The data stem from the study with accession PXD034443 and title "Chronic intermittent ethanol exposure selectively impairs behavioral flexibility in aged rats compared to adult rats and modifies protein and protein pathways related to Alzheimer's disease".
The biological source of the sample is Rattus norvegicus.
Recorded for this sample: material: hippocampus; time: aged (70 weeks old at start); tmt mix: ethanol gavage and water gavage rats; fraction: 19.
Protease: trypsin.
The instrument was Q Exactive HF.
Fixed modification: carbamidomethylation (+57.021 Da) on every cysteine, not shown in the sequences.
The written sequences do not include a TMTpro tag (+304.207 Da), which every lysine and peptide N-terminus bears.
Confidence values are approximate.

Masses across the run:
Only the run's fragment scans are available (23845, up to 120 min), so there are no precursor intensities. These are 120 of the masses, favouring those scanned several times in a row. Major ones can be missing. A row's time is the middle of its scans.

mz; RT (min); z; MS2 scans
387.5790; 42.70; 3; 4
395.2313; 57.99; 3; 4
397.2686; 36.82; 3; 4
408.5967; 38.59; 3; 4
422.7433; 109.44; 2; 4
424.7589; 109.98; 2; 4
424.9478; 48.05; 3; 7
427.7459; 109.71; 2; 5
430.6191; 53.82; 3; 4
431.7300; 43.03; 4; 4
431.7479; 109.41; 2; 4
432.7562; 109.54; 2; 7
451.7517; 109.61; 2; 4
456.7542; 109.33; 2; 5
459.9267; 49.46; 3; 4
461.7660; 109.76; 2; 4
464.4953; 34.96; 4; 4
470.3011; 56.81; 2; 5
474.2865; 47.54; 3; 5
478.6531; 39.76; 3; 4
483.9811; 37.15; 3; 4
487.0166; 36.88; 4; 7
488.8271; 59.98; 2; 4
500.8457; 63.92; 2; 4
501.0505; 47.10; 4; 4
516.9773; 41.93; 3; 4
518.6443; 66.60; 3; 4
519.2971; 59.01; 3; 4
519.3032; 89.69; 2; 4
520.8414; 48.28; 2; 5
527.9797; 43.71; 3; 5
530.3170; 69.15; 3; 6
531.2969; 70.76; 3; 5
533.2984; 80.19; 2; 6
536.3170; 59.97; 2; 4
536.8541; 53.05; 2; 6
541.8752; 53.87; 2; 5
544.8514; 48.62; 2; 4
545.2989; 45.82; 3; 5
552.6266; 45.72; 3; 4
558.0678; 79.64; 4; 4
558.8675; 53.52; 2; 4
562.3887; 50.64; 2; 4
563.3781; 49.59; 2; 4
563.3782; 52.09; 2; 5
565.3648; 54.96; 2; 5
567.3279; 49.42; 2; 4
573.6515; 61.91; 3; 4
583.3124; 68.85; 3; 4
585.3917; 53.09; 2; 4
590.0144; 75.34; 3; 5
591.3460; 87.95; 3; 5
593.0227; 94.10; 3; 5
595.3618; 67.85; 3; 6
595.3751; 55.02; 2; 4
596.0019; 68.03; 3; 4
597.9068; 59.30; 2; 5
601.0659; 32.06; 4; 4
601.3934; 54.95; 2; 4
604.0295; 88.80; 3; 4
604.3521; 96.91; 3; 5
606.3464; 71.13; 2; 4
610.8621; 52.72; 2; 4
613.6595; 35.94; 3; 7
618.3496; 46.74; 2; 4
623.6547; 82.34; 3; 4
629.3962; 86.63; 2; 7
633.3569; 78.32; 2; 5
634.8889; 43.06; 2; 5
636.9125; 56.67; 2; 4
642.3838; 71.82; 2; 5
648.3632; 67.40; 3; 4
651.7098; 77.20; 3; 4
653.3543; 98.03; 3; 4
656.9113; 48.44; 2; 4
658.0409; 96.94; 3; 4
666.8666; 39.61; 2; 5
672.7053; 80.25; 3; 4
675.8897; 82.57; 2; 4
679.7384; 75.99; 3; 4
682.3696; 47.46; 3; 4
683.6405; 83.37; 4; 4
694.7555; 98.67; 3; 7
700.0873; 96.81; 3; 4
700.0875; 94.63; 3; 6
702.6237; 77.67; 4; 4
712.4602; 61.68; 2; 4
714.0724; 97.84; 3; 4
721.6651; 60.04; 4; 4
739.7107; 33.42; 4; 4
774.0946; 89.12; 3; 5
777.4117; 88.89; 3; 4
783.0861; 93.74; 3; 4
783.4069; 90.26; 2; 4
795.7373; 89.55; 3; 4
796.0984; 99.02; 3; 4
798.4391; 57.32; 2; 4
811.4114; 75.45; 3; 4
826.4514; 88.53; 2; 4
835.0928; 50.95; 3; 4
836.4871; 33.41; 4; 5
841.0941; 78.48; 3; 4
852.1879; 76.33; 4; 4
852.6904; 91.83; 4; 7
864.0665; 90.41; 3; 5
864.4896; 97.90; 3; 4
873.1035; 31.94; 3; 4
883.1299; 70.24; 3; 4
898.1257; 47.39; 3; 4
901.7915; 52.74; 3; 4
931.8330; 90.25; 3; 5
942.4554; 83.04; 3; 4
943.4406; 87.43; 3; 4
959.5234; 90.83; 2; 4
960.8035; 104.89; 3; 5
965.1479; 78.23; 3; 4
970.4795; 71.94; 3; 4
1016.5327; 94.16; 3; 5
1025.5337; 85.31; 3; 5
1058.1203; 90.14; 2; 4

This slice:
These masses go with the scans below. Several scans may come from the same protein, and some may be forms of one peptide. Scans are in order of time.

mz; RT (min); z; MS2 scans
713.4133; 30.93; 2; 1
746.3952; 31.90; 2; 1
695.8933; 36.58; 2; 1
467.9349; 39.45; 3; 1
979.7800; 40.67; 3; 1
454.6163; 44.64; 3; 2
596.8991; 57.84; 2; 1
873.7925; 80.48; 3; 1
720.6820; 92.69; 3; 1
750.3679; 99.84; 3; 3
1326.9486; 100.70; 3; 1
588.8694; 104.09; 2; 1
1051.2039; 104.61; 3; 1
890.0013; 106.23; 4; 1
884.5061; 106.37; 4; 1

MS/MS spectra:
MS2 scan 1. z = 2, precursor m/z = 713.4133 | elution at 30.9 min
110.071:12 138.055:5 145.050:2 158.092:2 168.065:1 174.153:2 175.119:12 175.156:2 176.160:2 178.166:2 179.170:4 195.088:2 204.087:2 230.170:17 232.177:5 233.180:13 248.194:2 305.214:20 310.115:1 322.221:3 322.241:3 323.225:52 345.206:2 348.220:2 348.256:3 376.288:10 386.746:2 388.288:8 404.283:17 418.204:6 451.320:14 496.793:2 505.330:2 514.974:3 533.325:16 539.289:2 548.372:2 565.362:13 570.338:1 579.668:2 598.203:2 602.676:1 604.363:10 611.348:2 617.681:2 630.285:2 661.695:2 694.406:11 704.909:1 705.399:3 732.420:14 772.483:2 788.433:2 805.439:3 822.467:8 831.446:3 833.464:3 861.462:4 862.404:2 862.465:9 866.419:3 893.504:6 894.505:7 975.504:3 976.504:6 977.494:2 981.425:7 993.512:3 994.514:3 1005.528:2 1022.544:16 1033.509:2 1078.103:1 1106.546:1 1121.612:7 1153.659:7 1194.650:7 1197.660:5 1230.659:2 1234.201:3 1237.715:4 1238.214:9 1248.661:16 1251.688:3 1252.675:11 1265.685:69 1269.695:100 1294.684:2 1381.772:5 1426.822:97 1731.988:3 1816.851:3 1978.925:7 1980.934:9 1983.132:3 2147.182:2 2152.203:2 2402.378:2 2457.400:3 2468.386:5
Match: VEAQENK - confident, 99%
Annotated peaks: y1 (451.320), y2 (565.362), y3 (694.406), y4 (822.467), y5 (893.504), y6 (1022.544), b1 (404.283), b2 (533.325), b3 (604.363), b4 (732.420), b5 (861.462), b6 (975.504), y4-NH3 (805.439), a1 (376.288), a2 (505.330), a5 (833.464), whole tag (305.214)

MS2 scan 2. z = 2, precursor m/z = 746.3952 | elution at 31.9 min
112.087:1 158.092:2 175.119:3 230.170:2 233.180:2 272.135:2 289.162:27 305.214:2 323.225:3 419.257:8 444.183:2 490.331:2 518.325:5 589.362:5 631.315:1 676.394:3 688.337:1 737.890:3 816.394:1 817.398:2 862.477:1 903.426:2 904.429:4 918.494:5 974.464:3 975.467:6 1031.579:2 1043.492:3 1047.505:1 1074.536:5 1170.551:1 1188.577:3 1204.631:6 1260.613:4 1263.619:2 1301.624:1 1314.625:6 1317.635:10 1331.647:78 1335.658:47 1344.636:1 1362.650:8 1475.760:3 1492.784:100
Match: NVASAGGGIGDGGR - confident, 99%
Annotated peaks: y1 (175.119), y3 (289.162), y7 (631.315), y8 (688.337), y10 (816.394), y11 (903.426), y12 (974.464), b1 (419.257), b2 (518.325), b3 (589.362), b4 (676.394), b8 (918.494), b9 (1031.579), y1-NH3 (158.092), y3-NH3 (272.135), y5-NH3 (444.183), a2 (490.331), imm. R-NH3 (112.087), whole tag (305.214)

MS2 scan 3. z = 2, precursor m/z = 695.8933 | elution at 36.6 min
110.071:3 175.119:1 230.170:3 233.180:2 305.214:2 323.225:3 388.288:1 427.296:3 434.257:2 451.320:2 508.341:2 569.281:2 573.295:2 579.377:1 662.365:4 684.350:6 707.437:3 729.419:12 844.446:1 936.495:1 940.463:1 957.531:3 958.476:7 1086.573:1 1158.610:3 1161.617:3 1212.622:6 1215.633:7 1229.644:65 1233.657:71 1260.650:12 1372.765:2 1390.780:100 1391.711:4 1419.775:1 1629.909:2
Match: EIDAQGK, carrying a sodium ion in place of a proton (+21.982 Da) at an undetermined site - possible, 40% or none of these - possible, 60%
Annotated peaks: y1 (451.320), y2 (508.341), y4 (707.437), y5 (844.446), y6 (957.531), b1 (434.257), b3 (684.350), b6 (940.463), p (1390.780), whole tag (305.214)

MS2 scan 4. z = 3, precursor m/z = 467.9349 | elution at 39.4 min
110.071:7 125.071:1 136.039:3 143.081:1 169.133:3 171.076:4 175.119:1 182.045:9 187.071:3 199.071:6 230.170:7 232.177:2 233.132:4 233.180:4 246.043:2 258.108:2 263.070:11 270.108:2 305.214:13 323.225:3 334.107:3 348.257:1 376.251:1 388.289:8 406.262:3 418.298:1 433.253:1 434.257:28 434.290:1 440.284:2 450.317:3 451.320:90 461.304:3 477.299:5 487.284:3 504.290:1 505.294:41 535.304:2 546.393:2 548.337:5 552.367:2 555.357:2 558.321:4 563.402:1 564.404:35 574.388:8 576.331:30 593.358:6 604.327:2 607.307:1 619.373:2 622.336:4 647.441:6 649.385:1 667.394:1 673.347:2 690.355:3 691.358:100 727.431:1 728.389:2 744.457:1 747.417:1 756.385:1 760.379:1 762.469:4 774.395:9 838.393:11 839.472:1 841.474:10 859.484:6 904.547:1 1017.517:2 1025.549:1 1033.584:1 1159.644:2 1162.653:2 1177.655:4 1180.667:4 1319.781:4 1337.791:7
Match: EAADM(+15.99)LK - confident, 99%
Annotated peaks: y1 (451.320), y2 (564.404), b1 (434.257), b2 (505.294), b3 (576.331), b4 (691.358), b5 (838.393), y1-NH3 (434.290), y2-H2O (546.393), y3-CH4SO (647.441), y4-CH4SO (762.469), y6-CH4SO (904.547), b2-H2O (487.284), b3-H2O (558.321), b4-H2O (673.347), b5-CH4SO (774.395), a1 (406.262), a2 (477.299), a3 (548.337), AA internal (143.081), AD internal (187.071), AAD internal (258.108), DM(+15.99) internal (263.070), ADM(+15.99) internal (334.107), whole tag (305.214)

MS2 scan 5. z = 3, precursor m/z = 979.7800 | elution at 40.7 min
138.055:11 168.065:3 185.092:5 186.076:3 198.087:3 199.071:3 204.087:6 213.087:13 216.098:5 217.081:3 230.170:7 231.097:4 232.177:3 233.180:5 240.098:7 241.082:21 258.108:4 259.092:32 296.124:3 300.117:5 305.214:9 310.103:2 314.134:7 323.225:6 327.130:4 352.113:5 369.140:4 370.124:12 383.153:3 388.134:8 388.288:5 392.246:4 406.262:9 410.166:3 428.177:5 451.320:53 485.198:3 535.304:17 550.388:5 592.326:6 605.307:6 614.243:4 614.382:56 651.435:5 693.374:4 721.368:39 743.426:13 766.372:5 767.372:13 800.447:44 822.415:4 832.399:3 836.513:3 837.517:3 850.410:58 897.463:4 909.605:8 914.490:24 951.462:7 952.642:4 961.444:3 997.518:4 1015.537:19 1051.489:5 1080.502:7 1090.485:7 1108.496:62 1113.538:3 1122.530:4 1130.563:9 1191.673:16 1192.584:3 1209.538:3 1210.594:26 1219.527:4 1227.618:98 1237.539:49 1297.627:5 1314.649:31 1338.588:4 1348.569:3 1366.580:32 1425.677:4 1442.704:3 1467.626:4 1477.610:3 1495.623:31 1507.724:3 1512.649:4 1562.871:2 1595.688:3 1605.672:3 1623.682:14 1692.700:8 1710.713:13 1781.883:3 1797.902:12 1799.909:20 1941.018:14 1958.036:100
Match: TEGEEEEEEEQSPDTNGEYK - confident, 99%
Annotated peaks: y1 (451.320), y2 (614.382), y3 (743.426), y4 (800.447), y5 (914.490), y6 (1015.537), y7 (1130.563), y8 (1227.618), y9 (1314.649), y10 (1442.704), b1 (406.262), b2 (535.304), b3 (592.326), b4 (721.368), b5 (850.410), b7 (1108.496), b8 (1237.539), b9 (1366.580), b10 (1495.623), b11 (1623.682), b12 (1710.713), y5-NH3 (897.463), y6-H2O (997.518), y7-NH3 (1113.538), y8-NH3 (1210.594), y8-H2O²⁺ (605.307), y9-NH3 (1297.627), y10-NH3 (1425.677), b5-H2O (832.399), b6-H2O (961.444), b7-H2O (1090.485), b8-H2O (1219.527), b9-H2O (1348.569), b10-H2O (1477.610), b11-H2O (1605.672), b12-H2O (1692.700), a4 (693.374), a5 (822.415), a7 (1080.502), a8 (1209.538), a9 (1338.588), a10 (1467.626), a11 (1595.688), SP internal (185.092), QS-H2O internal (198.087), DT-H2O internal (199.071), PD internal (213.087), QS internal (216.098), DT internal (217.081), EE-CO internal (231.097), EQ-H2O internal (240.098), EE-H2O internal (241.082), EQ internal (258.108), EE internal (259.092), PDT-H2O internal (296.124), SPD internal (300.117), PDT internal (314.134), EEE-H2O internal (370.124), EEE internal (388.134), QSPD internal (428.177), PDTNG internal (485.198), PDTNGE internal (614.243), whole tag (305.214)

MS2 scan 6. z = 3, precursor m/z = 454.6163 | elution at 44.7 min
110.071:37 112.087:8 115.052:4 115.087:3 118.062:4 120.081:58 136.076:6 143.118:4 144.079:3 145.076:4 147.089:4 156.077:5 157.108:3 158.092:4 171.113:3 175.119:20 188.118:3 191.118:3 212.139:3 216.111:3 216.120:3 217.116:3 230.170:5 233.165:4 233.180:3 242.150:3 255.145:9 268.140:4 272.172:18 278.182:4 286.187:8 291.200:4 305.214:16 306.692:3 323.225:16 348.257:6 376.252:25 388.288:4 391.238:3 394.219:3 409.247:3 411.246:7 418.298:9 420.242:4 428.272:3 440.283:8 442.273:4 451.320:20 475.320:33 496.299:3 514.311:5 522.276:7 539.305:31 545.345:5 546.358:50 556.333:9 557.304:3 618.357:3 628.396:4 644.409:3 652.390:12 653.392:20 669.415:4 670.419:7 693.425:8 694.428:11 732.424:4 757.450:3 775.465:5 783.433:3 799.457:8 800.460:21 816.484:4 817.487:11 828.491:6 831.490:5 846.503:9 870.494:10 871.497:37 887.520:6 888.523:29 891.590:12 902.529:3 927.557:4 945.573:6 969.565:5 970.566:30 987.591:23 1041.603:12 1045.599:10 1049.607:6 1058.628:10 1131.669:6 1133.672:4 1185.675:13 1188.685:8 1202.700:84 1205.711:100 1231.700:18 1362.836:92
Match: AVAFLQRPR - confident, 99%
Annotated peaks: y1 (175.119), y2 (272.172), y3 (428.272), y4 (556.333), y5 (669.415), y6 (816.484), y7 (887.520), b1 (376.252), b2 (475.320), b3 (546.358), b4 (693.425), y1-H2O (157.108), y1-NH3 (158.092), y2-NH3 (255.145), y3-NH3 (411.246), y4-NH3 (539.305), y5-NH3 (652.390), y6-NH3 (799.457), y7-NH3 (870.494), y8-NH3 (969.565), a1 (348.257), imm. R-NH3 (112.087), imm. F (120.081), whole tag (305.214)

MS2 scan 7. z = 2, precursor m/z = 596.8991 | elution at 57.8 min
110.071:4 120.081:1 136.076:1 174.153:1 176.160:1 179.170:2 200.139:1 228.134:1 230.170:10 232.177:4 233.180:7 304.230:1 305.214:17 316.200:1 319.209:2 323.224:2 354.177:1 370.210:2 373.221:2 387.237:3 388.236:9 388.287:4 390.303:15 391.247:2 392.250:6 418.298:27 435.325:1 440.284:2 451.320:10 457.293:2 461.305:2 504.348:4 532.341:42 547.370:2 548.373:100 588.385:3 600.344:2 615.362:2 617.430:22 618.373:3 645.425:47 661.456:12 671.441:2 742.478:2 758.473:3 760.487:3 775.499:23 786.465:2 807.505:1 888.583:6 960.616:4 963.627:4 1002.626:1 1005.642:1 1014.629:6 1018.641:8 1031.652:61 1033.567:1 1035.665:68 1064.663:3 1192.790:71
Match: no peptide assigned

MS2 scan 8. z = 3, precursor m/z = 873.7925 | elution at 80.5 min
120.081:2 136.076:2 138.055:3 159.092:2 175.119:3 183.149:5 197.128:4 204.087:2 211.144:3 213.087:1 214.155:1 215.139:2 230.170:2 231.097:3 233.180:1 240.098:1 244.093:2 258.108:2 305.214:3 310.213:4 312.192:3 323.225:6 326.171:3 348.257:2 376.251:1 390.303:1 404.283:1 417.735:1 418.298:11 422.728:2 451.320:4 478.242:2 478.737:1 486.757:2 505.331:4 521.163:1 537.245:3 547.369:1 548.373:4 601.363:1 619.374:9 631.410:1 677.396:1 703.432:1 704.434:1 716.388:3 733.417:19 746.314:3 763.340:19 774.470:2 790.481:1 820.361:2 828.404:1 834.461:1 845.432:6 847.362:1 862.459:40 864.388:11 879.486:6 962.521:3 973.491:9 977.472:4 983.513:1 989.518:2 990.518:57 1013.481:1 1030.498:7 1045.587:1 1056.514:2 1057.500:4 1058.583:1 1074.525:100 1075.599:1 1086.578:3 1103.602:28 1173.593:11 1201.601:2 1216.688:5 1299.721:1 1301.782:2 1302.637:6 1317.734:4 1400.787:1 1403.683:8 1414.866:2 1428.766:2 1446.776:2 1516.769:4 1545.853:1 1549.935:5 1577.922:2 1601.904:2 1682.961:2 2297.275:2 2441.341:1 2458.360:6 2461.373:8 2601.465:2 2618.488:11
Match: LSNNEQILTEVPITPETTCR - confident, 99%
Annotated peaks: y1 (175.119), y4 (537.245), y6 (763.340), y7 (864.388), y8 (977.472), y9 (1074.525), y10 (1173.593), y11 (1302.637), y12 (1403.683), y13 (1516.769), b1 (418.298), b2 (505.331), b3 (619.374), b4 (733.417), b5 (862.459), b6 (990.518), b7 (1103.602), b8 (1216.688), b9 (1317.734), b10 (1446.776), b11 (1545.853), y6-NH3 (746.314), y7-NH3 (847.362), y9-H2O (1056.514), y9-NH3 (1057.500), b3-H2O (601.363), b4-NH3 (716.388), b5-NH3 (845.432), b6-NH3 (973.491), b7-NH3 (1086.578), b9-H2O (1299.721), b10-H2O (1428.766), a1 (390.303), a5 (834.461), a6 (962.521), PI-CO internal (183.149), VP internal (197.128), PI internal (211.144), TE-H2O internal (213.087), LT internal (215.139), TE internal (231.097), EQ-H2O internal (240.098), NE internal (244.093), EQ internal (258.108), VPI internal (310.213), PIT internal (312.192), EVP internal (326.171), whole tag (305.214)

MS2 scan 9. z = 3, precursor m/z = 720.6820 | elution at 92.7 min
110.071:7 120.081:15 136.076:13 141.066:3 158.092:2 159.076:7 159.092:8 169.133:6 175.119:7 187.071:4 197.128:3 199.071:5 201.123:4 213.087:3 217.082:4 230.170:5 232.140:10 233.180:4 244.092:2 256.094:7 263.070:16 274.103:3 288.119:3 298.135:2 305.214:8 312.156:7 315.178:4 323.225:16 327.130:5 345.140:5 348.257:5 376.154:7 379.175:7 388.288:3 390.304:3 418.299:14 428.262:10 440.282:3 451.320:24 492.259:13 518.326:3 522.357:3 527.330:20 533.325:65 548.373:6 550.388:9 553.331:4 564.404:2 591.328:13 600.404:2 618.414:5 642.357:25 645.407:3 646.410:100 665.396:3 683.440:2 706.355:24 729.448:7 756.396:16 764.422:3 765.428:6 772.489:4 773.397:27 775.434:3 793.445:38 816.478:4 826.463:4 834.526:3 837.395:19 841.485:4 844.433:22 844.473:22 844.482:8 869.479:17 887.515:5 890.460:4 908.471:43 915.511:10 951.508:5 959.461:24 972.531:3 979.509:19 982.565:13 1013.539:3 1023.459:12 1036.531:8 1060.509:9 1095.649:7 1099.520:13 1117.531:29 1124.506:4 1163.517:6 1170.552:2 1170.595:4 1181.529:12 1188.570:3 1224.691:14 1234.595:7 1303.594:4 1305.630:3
Match: LDLM(+15.99)DAGTDAMDVLM(+15.99)GR - confident, 99%
Annotated peaks: y1 (175.119), y2 (232.140), y3 (379.175), y4 (492.259), y5 (591.328), y6 (706.355), y7 (837.395), y9 (1023.459), y10 (1124.506), y11 (1181.529), b1 (418.299), b2 (533.325), b3 (646.410), b4 (793.445), b5 (908.471), b6 (979.509), b7 (1036.531), y1-NH3 (158.092), y3-CH4SO (315.178), y4-CH4SO (428.262), y5-CH4SO (527.330), y6-CH4SO (642.357), y7-CH4SO (773.397), y8-CH4SO (844.433), y9-CH4SO (959.461), y10-CH4SO (1060.509), y11-CH4SO (1117.531), y11-H2O (1163.517), y12-CH4SO (1188.570), y13-CH4SO (1303.594), b4-CH4SO (729.448), b4-H2O (775.434), b5-CH4SO (844.473), b5-H2O (890.460), b6-CH4SO (915.511), b7-CH4SO (972.531), b9-H2O (1234.595), b10-H2O (1305.630), a1 (390.304), a3 (618.414), a6 (951.508), GT-H2O internal (141.066), GT internal (159.076), DA internal (187.071), TD-H2O internal (199.071), TD internal (217.082), DAG internal (244.092), GTD-H2O internal (256.094), M(+15.99)D internal (263.070), GTD internal (274.103), TDA internal (288.119), DAGT internal (345.140), DLM(+15.99) internal (376.154), whole tag (305.214)

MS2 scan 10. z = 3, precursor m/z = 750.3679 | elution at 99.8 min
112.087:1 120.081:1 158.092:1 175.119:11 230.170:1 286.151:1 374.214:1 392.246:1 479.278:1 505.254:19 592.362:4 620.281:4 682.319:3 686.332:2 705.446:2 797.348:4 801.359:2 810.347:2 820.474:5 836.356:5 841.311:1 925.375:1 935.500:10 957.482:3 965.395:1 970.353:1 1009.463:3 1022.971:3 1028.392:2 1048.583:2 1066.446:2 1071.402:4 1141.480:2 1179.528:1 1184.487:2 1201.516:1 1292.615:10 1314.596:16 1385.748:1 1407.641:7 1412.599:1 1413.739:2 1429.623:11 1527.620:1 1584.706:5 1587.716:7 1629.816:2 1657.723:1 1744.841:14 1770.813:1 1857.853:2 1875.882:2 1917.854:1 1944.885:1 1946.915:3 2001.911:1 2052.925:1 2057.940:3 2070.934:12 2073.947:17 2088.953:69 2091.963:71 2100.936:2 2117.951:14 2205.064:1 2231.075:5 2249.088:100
Match: SSLLDDLLTESEDMAQR plus a sodium ion in place of a proton (+21.982 Da), site not determined - probable, 90%
Annotated peaks: y1 (175.119), y3 (374.214), y4 (505.254), y5 (620.281), y7 (836.356), y8 (965.395), y9 (1066.446), y10 (1179.528), y11 (1292.615), y12 (1429.623), y14 (1657.723), y15 (1770.813), y16 (1857.853), b1 (392.246), b2 (479.278), b3 (592.362), b4 (705.446), b5 (820.474), b6 (957.482), b10 (1413.739), b12 (1629.816), b13 (1744.841), b14 (1875.882), b15 (1946.915), y1-NH3 (158.092), y2-NH3 (286.151), y12-NH3 (1412.599), y13-NH3 (1527.620), b16-NH3 (2057.940), a10 (1385.748), p (2249.088), imm. R-NH3 (112.087)

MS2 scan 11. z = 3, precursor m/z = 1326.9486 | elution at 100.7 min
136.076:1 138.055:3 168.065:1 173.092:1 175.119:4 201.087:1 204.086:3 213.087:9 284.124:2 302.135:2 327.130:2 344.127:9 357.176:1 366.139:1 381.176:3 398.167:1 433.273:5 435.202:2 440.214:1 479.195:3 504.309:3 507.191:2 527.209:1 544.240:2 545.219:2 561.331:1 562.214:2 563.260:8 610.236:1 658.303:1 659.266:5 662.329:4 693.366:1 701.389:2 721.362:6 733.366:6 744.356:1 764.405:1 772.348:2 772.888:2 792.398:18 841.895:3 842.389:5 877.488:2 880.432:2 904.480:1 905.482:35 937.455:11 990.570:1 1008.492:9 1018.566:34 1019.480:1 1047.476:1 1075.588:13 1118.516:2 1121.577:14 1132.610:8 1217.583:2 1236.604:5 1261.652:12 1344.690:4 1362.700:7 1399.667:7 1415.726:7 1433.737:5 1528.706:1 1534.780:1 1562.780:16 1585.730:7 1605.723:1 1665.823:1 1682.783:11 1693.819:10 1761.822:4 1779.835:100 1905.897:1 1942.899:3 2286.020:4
Match: QAGCALLGGETAEMPDMYPPGEYDLAGFAVGAMER - confident, 99%
Annotated peaks: y1 (175.119), y3 (435.202), y5 (563.260), y6 (662.329), y7 (733.366), y8 (880.432), y9 (937.455), y10 (1008.492), y11 (1121.577), y12 (1236.604), y13 (1399.667), y14 (1528.706), y15 (1585.730), y16 (1682.783), y16²⁺ (841.895), y17 (1779.835), y18 (1942.899), y21 (2286.020), b1 (433.273), b2 (504.309), b3 (561.331), b4 (721.362), b5 (792.398), b6 (905.482), b7 (1018.566), b8 (1075.588), b9 (1132.610), b10 (1261.652), b11 (1362.700), b12 (1433.737), b13 (1562.780), b14 (1693.819), b16 (1905.897), y17-H2O (1761.822), b11-H2O (1344.690), b12-H2O (1415.726), a4 (693.366), a5 (764.405), a6 (877.488), a7 (990.570), a13 (1534.780), a14 (1665.823), TA internal (173.092), AE internal (201.087), PD internal (213.087), PGE internal (284.124), ETA internal (302.135), MPD internal (344.127), LGGE internal (357.176), PPGE internal (381.176), PDMY internal (507.191), PPGEY internal (544.240), PGEYD internal (562.214), PPGEYD internal (659.266), imm. Y (136.076), y16²⁺ 13C (842.389)

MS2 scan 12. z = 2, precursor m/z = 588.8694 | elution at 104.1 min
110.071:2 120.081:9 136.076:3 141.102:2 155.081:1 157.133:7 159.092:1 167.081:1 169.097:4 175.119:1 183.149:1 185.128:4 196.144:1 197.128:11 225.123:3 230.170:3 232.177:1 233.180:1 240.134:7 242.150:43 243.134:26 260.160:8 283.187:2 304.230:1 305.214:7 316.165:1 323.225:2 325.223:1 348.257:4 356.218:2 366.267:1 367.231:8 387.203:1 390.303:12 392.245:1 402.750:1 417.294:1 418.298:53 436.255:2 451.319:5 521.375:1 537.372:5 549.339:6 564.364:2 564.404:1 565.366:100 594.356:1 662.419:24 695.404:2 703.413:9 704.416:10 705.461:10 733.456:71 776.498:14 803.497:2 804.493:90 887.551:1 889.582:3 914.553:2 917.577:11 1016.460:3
Match: IFPAALQL - confident, 99%
Annotated peaks: y2 (260.160), b1 (418.298), b2 (565.366), b3 (662.419), b4 (733.456), b5 (804.493), b6 (917.577), y2-H2O (242.150), y2-NH3 (243.134), y3-NH3 (356.218), a1 (390.303), a2 (537.372), a4 (705.461), a5 (776.498), a6 (889.582), PA-CO internal (141.102), AL-CO internal (157.133), PA internal (169.097), AL internal (185.128), PAA internal (240.134), FPA internal (316.165), FPAA internal (387.203), imm. F (120.081), whole tag (305.214)

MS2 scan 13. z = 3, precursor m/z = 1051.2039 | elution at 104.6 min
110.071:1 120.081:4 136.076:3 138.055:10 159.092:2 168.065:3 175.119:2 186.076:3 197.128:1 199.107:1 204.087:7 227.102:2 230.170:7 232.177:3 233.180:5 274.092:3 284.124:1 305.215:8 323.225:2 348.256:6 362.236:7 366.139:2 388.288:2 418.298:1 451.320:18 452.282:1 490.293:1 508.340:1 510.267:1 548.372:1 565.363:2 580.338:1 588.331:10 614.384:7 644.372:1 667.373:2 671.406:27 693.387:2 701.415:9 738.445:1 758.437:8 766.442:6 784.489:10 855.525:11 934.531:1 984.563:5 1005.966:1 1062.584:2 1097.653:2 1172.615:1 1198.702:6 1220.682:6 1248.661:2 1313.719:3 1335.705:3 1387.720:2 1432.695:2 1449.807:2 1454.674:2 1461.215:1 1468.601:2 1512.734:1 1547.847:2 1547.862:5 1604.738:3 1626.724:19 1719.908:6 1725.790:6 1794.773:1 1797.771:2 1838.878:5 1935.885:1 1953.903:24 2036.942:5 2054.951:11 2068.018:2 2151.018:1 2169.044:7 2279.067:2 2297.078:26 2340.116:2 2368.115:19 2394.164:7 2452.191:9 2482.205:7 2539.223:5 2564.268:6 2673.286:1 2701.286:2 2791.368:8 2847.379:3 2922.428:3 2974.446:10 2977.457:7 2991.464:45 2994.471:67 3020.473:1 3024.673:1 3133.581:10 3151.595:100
Match: GPELGPETSMEGDVLDTLEALGYK, carrying a sodium ion in place of a proton (+21.982 Da) at an undetermined site - probable, 90%
Annotated peaks: y1 (451.320), y2 (614.384), y3 (671.406), y4 (784.489), y5 (855.525), y6 (984.563), y7 (1097.653), y8 (1198.702), y9 (1313.719), y13 (1719.908), y19 (2394.164), y21 (2564.268), b1 (362.236), b3 (588.331), b4 (701.415), b5 (758.437), b9 (1172.615), b11 (1432.695), b13 (1626.724), b14 (1725.790), b15 (1838.878), b16 (1953.903), b17 (2054.951), b19 (2297.078), b20 (2368.115), b23 (2701.286), b16-H2O (1935.885), b17-H2O (2036.942), b19-H2O (2279.067), a20 (2340.116), a23 (2673.286), p (3151.595), GPE internal (284.124), imm. Y (136.076), whole tag (305.215)

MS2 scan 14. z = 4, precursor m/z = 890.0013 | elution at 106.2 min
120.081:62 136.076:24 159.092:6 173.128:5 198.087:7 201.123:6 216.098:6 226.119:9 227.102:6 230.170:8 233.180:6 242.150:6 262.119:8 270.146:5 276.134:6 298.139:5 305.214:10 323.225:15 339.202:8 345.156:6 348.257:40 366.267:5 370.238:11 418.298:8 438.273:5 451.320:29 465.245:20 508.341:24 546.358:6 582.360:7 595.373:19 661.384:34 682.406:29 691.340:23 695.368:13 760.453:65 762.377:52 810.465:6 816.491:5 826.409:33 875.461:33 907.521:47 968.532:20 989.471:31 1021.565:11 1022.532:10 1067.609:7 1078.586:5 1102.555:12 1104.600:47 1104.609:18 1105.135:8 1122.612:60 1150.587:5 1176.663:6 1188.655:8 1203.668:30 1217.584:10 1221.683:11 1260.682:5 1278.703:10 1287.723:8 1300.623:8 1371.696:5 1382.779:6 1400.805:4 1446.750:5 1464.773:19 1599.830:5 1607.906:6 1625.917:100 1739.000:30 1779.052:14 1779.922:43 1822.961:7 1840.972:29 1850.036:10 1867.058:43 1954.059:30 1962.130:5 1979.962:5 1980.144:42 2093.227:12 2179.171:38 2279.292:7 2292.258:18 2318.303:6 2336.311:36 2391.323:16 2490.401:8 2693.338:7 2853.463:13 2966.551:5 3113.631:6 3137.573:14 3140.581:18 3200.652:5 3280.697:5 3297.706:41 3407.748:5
Match: no confident match

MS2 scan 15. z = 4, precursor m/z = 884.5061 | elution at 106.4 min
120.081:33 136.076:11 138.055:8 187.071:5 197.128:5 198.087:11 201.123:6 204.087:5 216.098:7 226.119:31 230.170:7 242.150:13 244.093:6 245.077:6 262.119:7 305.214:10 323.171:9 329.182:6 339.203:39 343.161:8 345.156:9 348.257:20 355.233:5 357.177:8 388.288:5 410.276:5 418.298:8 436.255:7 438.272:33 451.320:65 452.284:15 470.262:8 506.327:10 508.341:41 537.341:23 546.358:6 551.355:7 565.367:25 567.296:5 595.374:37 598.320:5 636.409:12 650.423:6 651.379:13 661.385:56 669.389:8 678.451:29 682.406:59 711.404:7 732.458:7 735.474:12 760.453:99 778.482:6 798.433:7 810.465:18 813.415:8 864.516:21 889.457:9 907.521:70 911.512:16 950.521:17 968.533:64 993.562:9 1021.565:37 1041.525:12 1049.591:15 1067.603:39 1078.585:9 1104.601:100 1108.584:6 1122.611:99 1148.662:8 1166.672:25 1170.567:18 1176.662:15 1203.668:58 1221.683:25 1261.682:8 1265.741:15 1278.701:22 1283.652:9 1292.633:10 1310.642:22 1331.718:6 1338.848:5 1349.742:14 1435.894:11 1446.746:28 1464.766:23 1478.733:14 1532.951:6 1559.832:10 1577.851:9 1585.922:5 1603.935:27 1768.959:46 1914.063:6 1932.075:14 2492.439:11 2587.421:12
Match: LQDVFNTVGADIIQLPQIVVVGTQSSGK - confident, 99%
Annotated peaks: y1 (451.320), y2 (508.341), y3 (595.374), y4 (682.406), y5 (810.465), y6 (911.512), y7 (968.533), y8 (1067.603), y9 (1166.672), y10 (1265.741), y13 (1603.935), b1 (418.298), b2 (546.358), b3 (661.385), b4 (760.453), b5 (907.521), b6 (1021.565), b7 (1122.611), b8 (1221.683), b9 (1278.701), b10 (1349.742), b11 (1464.766), b12 (1577.851), b15 (1932.075), y7-H2O (950.521), y8-H2O (1049.591), y9-H2O (1148.662), y13-H2O (1585.922), b7-H2O (1104.601), b8-H2O (1203.668), b9-NH3 (1261.682), b10-H2O (1331.718), b11-H2O (1446.746), b12-H2O (1559.832), b15-H2O (1914.063), a4 (732.458), AD internal (187.071), NT-H2O internal (198.087), TV internal (201.123), NT internal (216.098), PQ internal (226.119), IQ internal (242.150), QD internal (244.093), FN internal (262.119), TVGA internal (329.182), QLP internal (339.203), QDV internal (343.161), IIQ internal (355.233), GADI internal (357.177), PQIV internal (438.272), IQLP internal (452.284), DIIQ internal (470.262), PQIVV internal (537.341), PQIVVV internal (636.409), imm. F (120.081), whole tag (305.214)

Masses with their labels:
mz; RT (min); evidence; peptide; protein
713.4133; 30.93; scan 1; VEAQENK; Ppp1r13b
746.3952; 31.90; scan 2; NVASAGGGIGDGGR; Dnm1l
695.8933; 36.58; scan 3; EIDAQGK plus a sodium ion in place of a proton (+21.982 Da), site not determined (only a guess); Tomm70, if the peptide is right
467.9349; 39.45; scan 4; EAADM(+15.99)LK; Dnm1l
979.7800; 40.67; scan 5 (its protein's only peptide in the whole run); TEGEEEEEEEQSPDTNGEYK; G22p1 (rests on one peptide)
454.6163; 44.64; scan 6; AVAFLQRPR; Gart
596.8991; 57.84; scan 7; unknown; -
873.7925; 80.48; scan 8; LSNNEQILTEVPITPETTCR; Ppp1r13b
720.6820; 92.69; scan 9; LDLM(+15.99)DAGTDAMDVLM(+15.99)GR; Dnm1l
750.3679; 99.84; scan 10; SSLLDDLLTESEDMAQR + a sodium ion in place of a proton (+21.982 Da) (site open); Dnm1l
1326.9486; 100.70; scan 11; QAGCALLGGETAEMPDMYPPGEYDLAGFAVGAMER; Gart
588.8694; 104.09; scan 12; IFPAALQL; Gart
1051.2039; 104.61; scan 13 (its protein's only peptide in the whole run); GPELGPETSMEGDVLDTLEALGYK plus a sodium ion in place of a proton (+21.982 Da), site not determined; Fam98b (rests on one peptide)
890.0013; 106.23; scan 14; unknown; -
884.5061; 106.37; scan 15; LQDVFNTVGADIIQLPQIVVVGTQSSGK; Dnm1l

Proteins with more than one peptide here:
- Scans 1 and 8: 2 peptides of Protein phosphatase 1, regulatory subunit 13B (Ppp1r13b, A0ABK0LM46). These scans cover residues 107-126 and 280-286 of its 1185 residues.
- Scans 2, 4, 9, 10 and 15: 5 peptides of Dynamin-1-like protein (Dnm1l, O35303). These scans cover residues 11-38, 230-246, 582-595, 712-728 and 731-737 of its 755 residues.
- Scans 6, 11 and 12: 3 peptides of Trifunctional purine biosynthetic protein adenosine-3 (Gart, A6JLG8). These scans cover residues 425-433, 561-595 and 983-990 of its 1010 residues.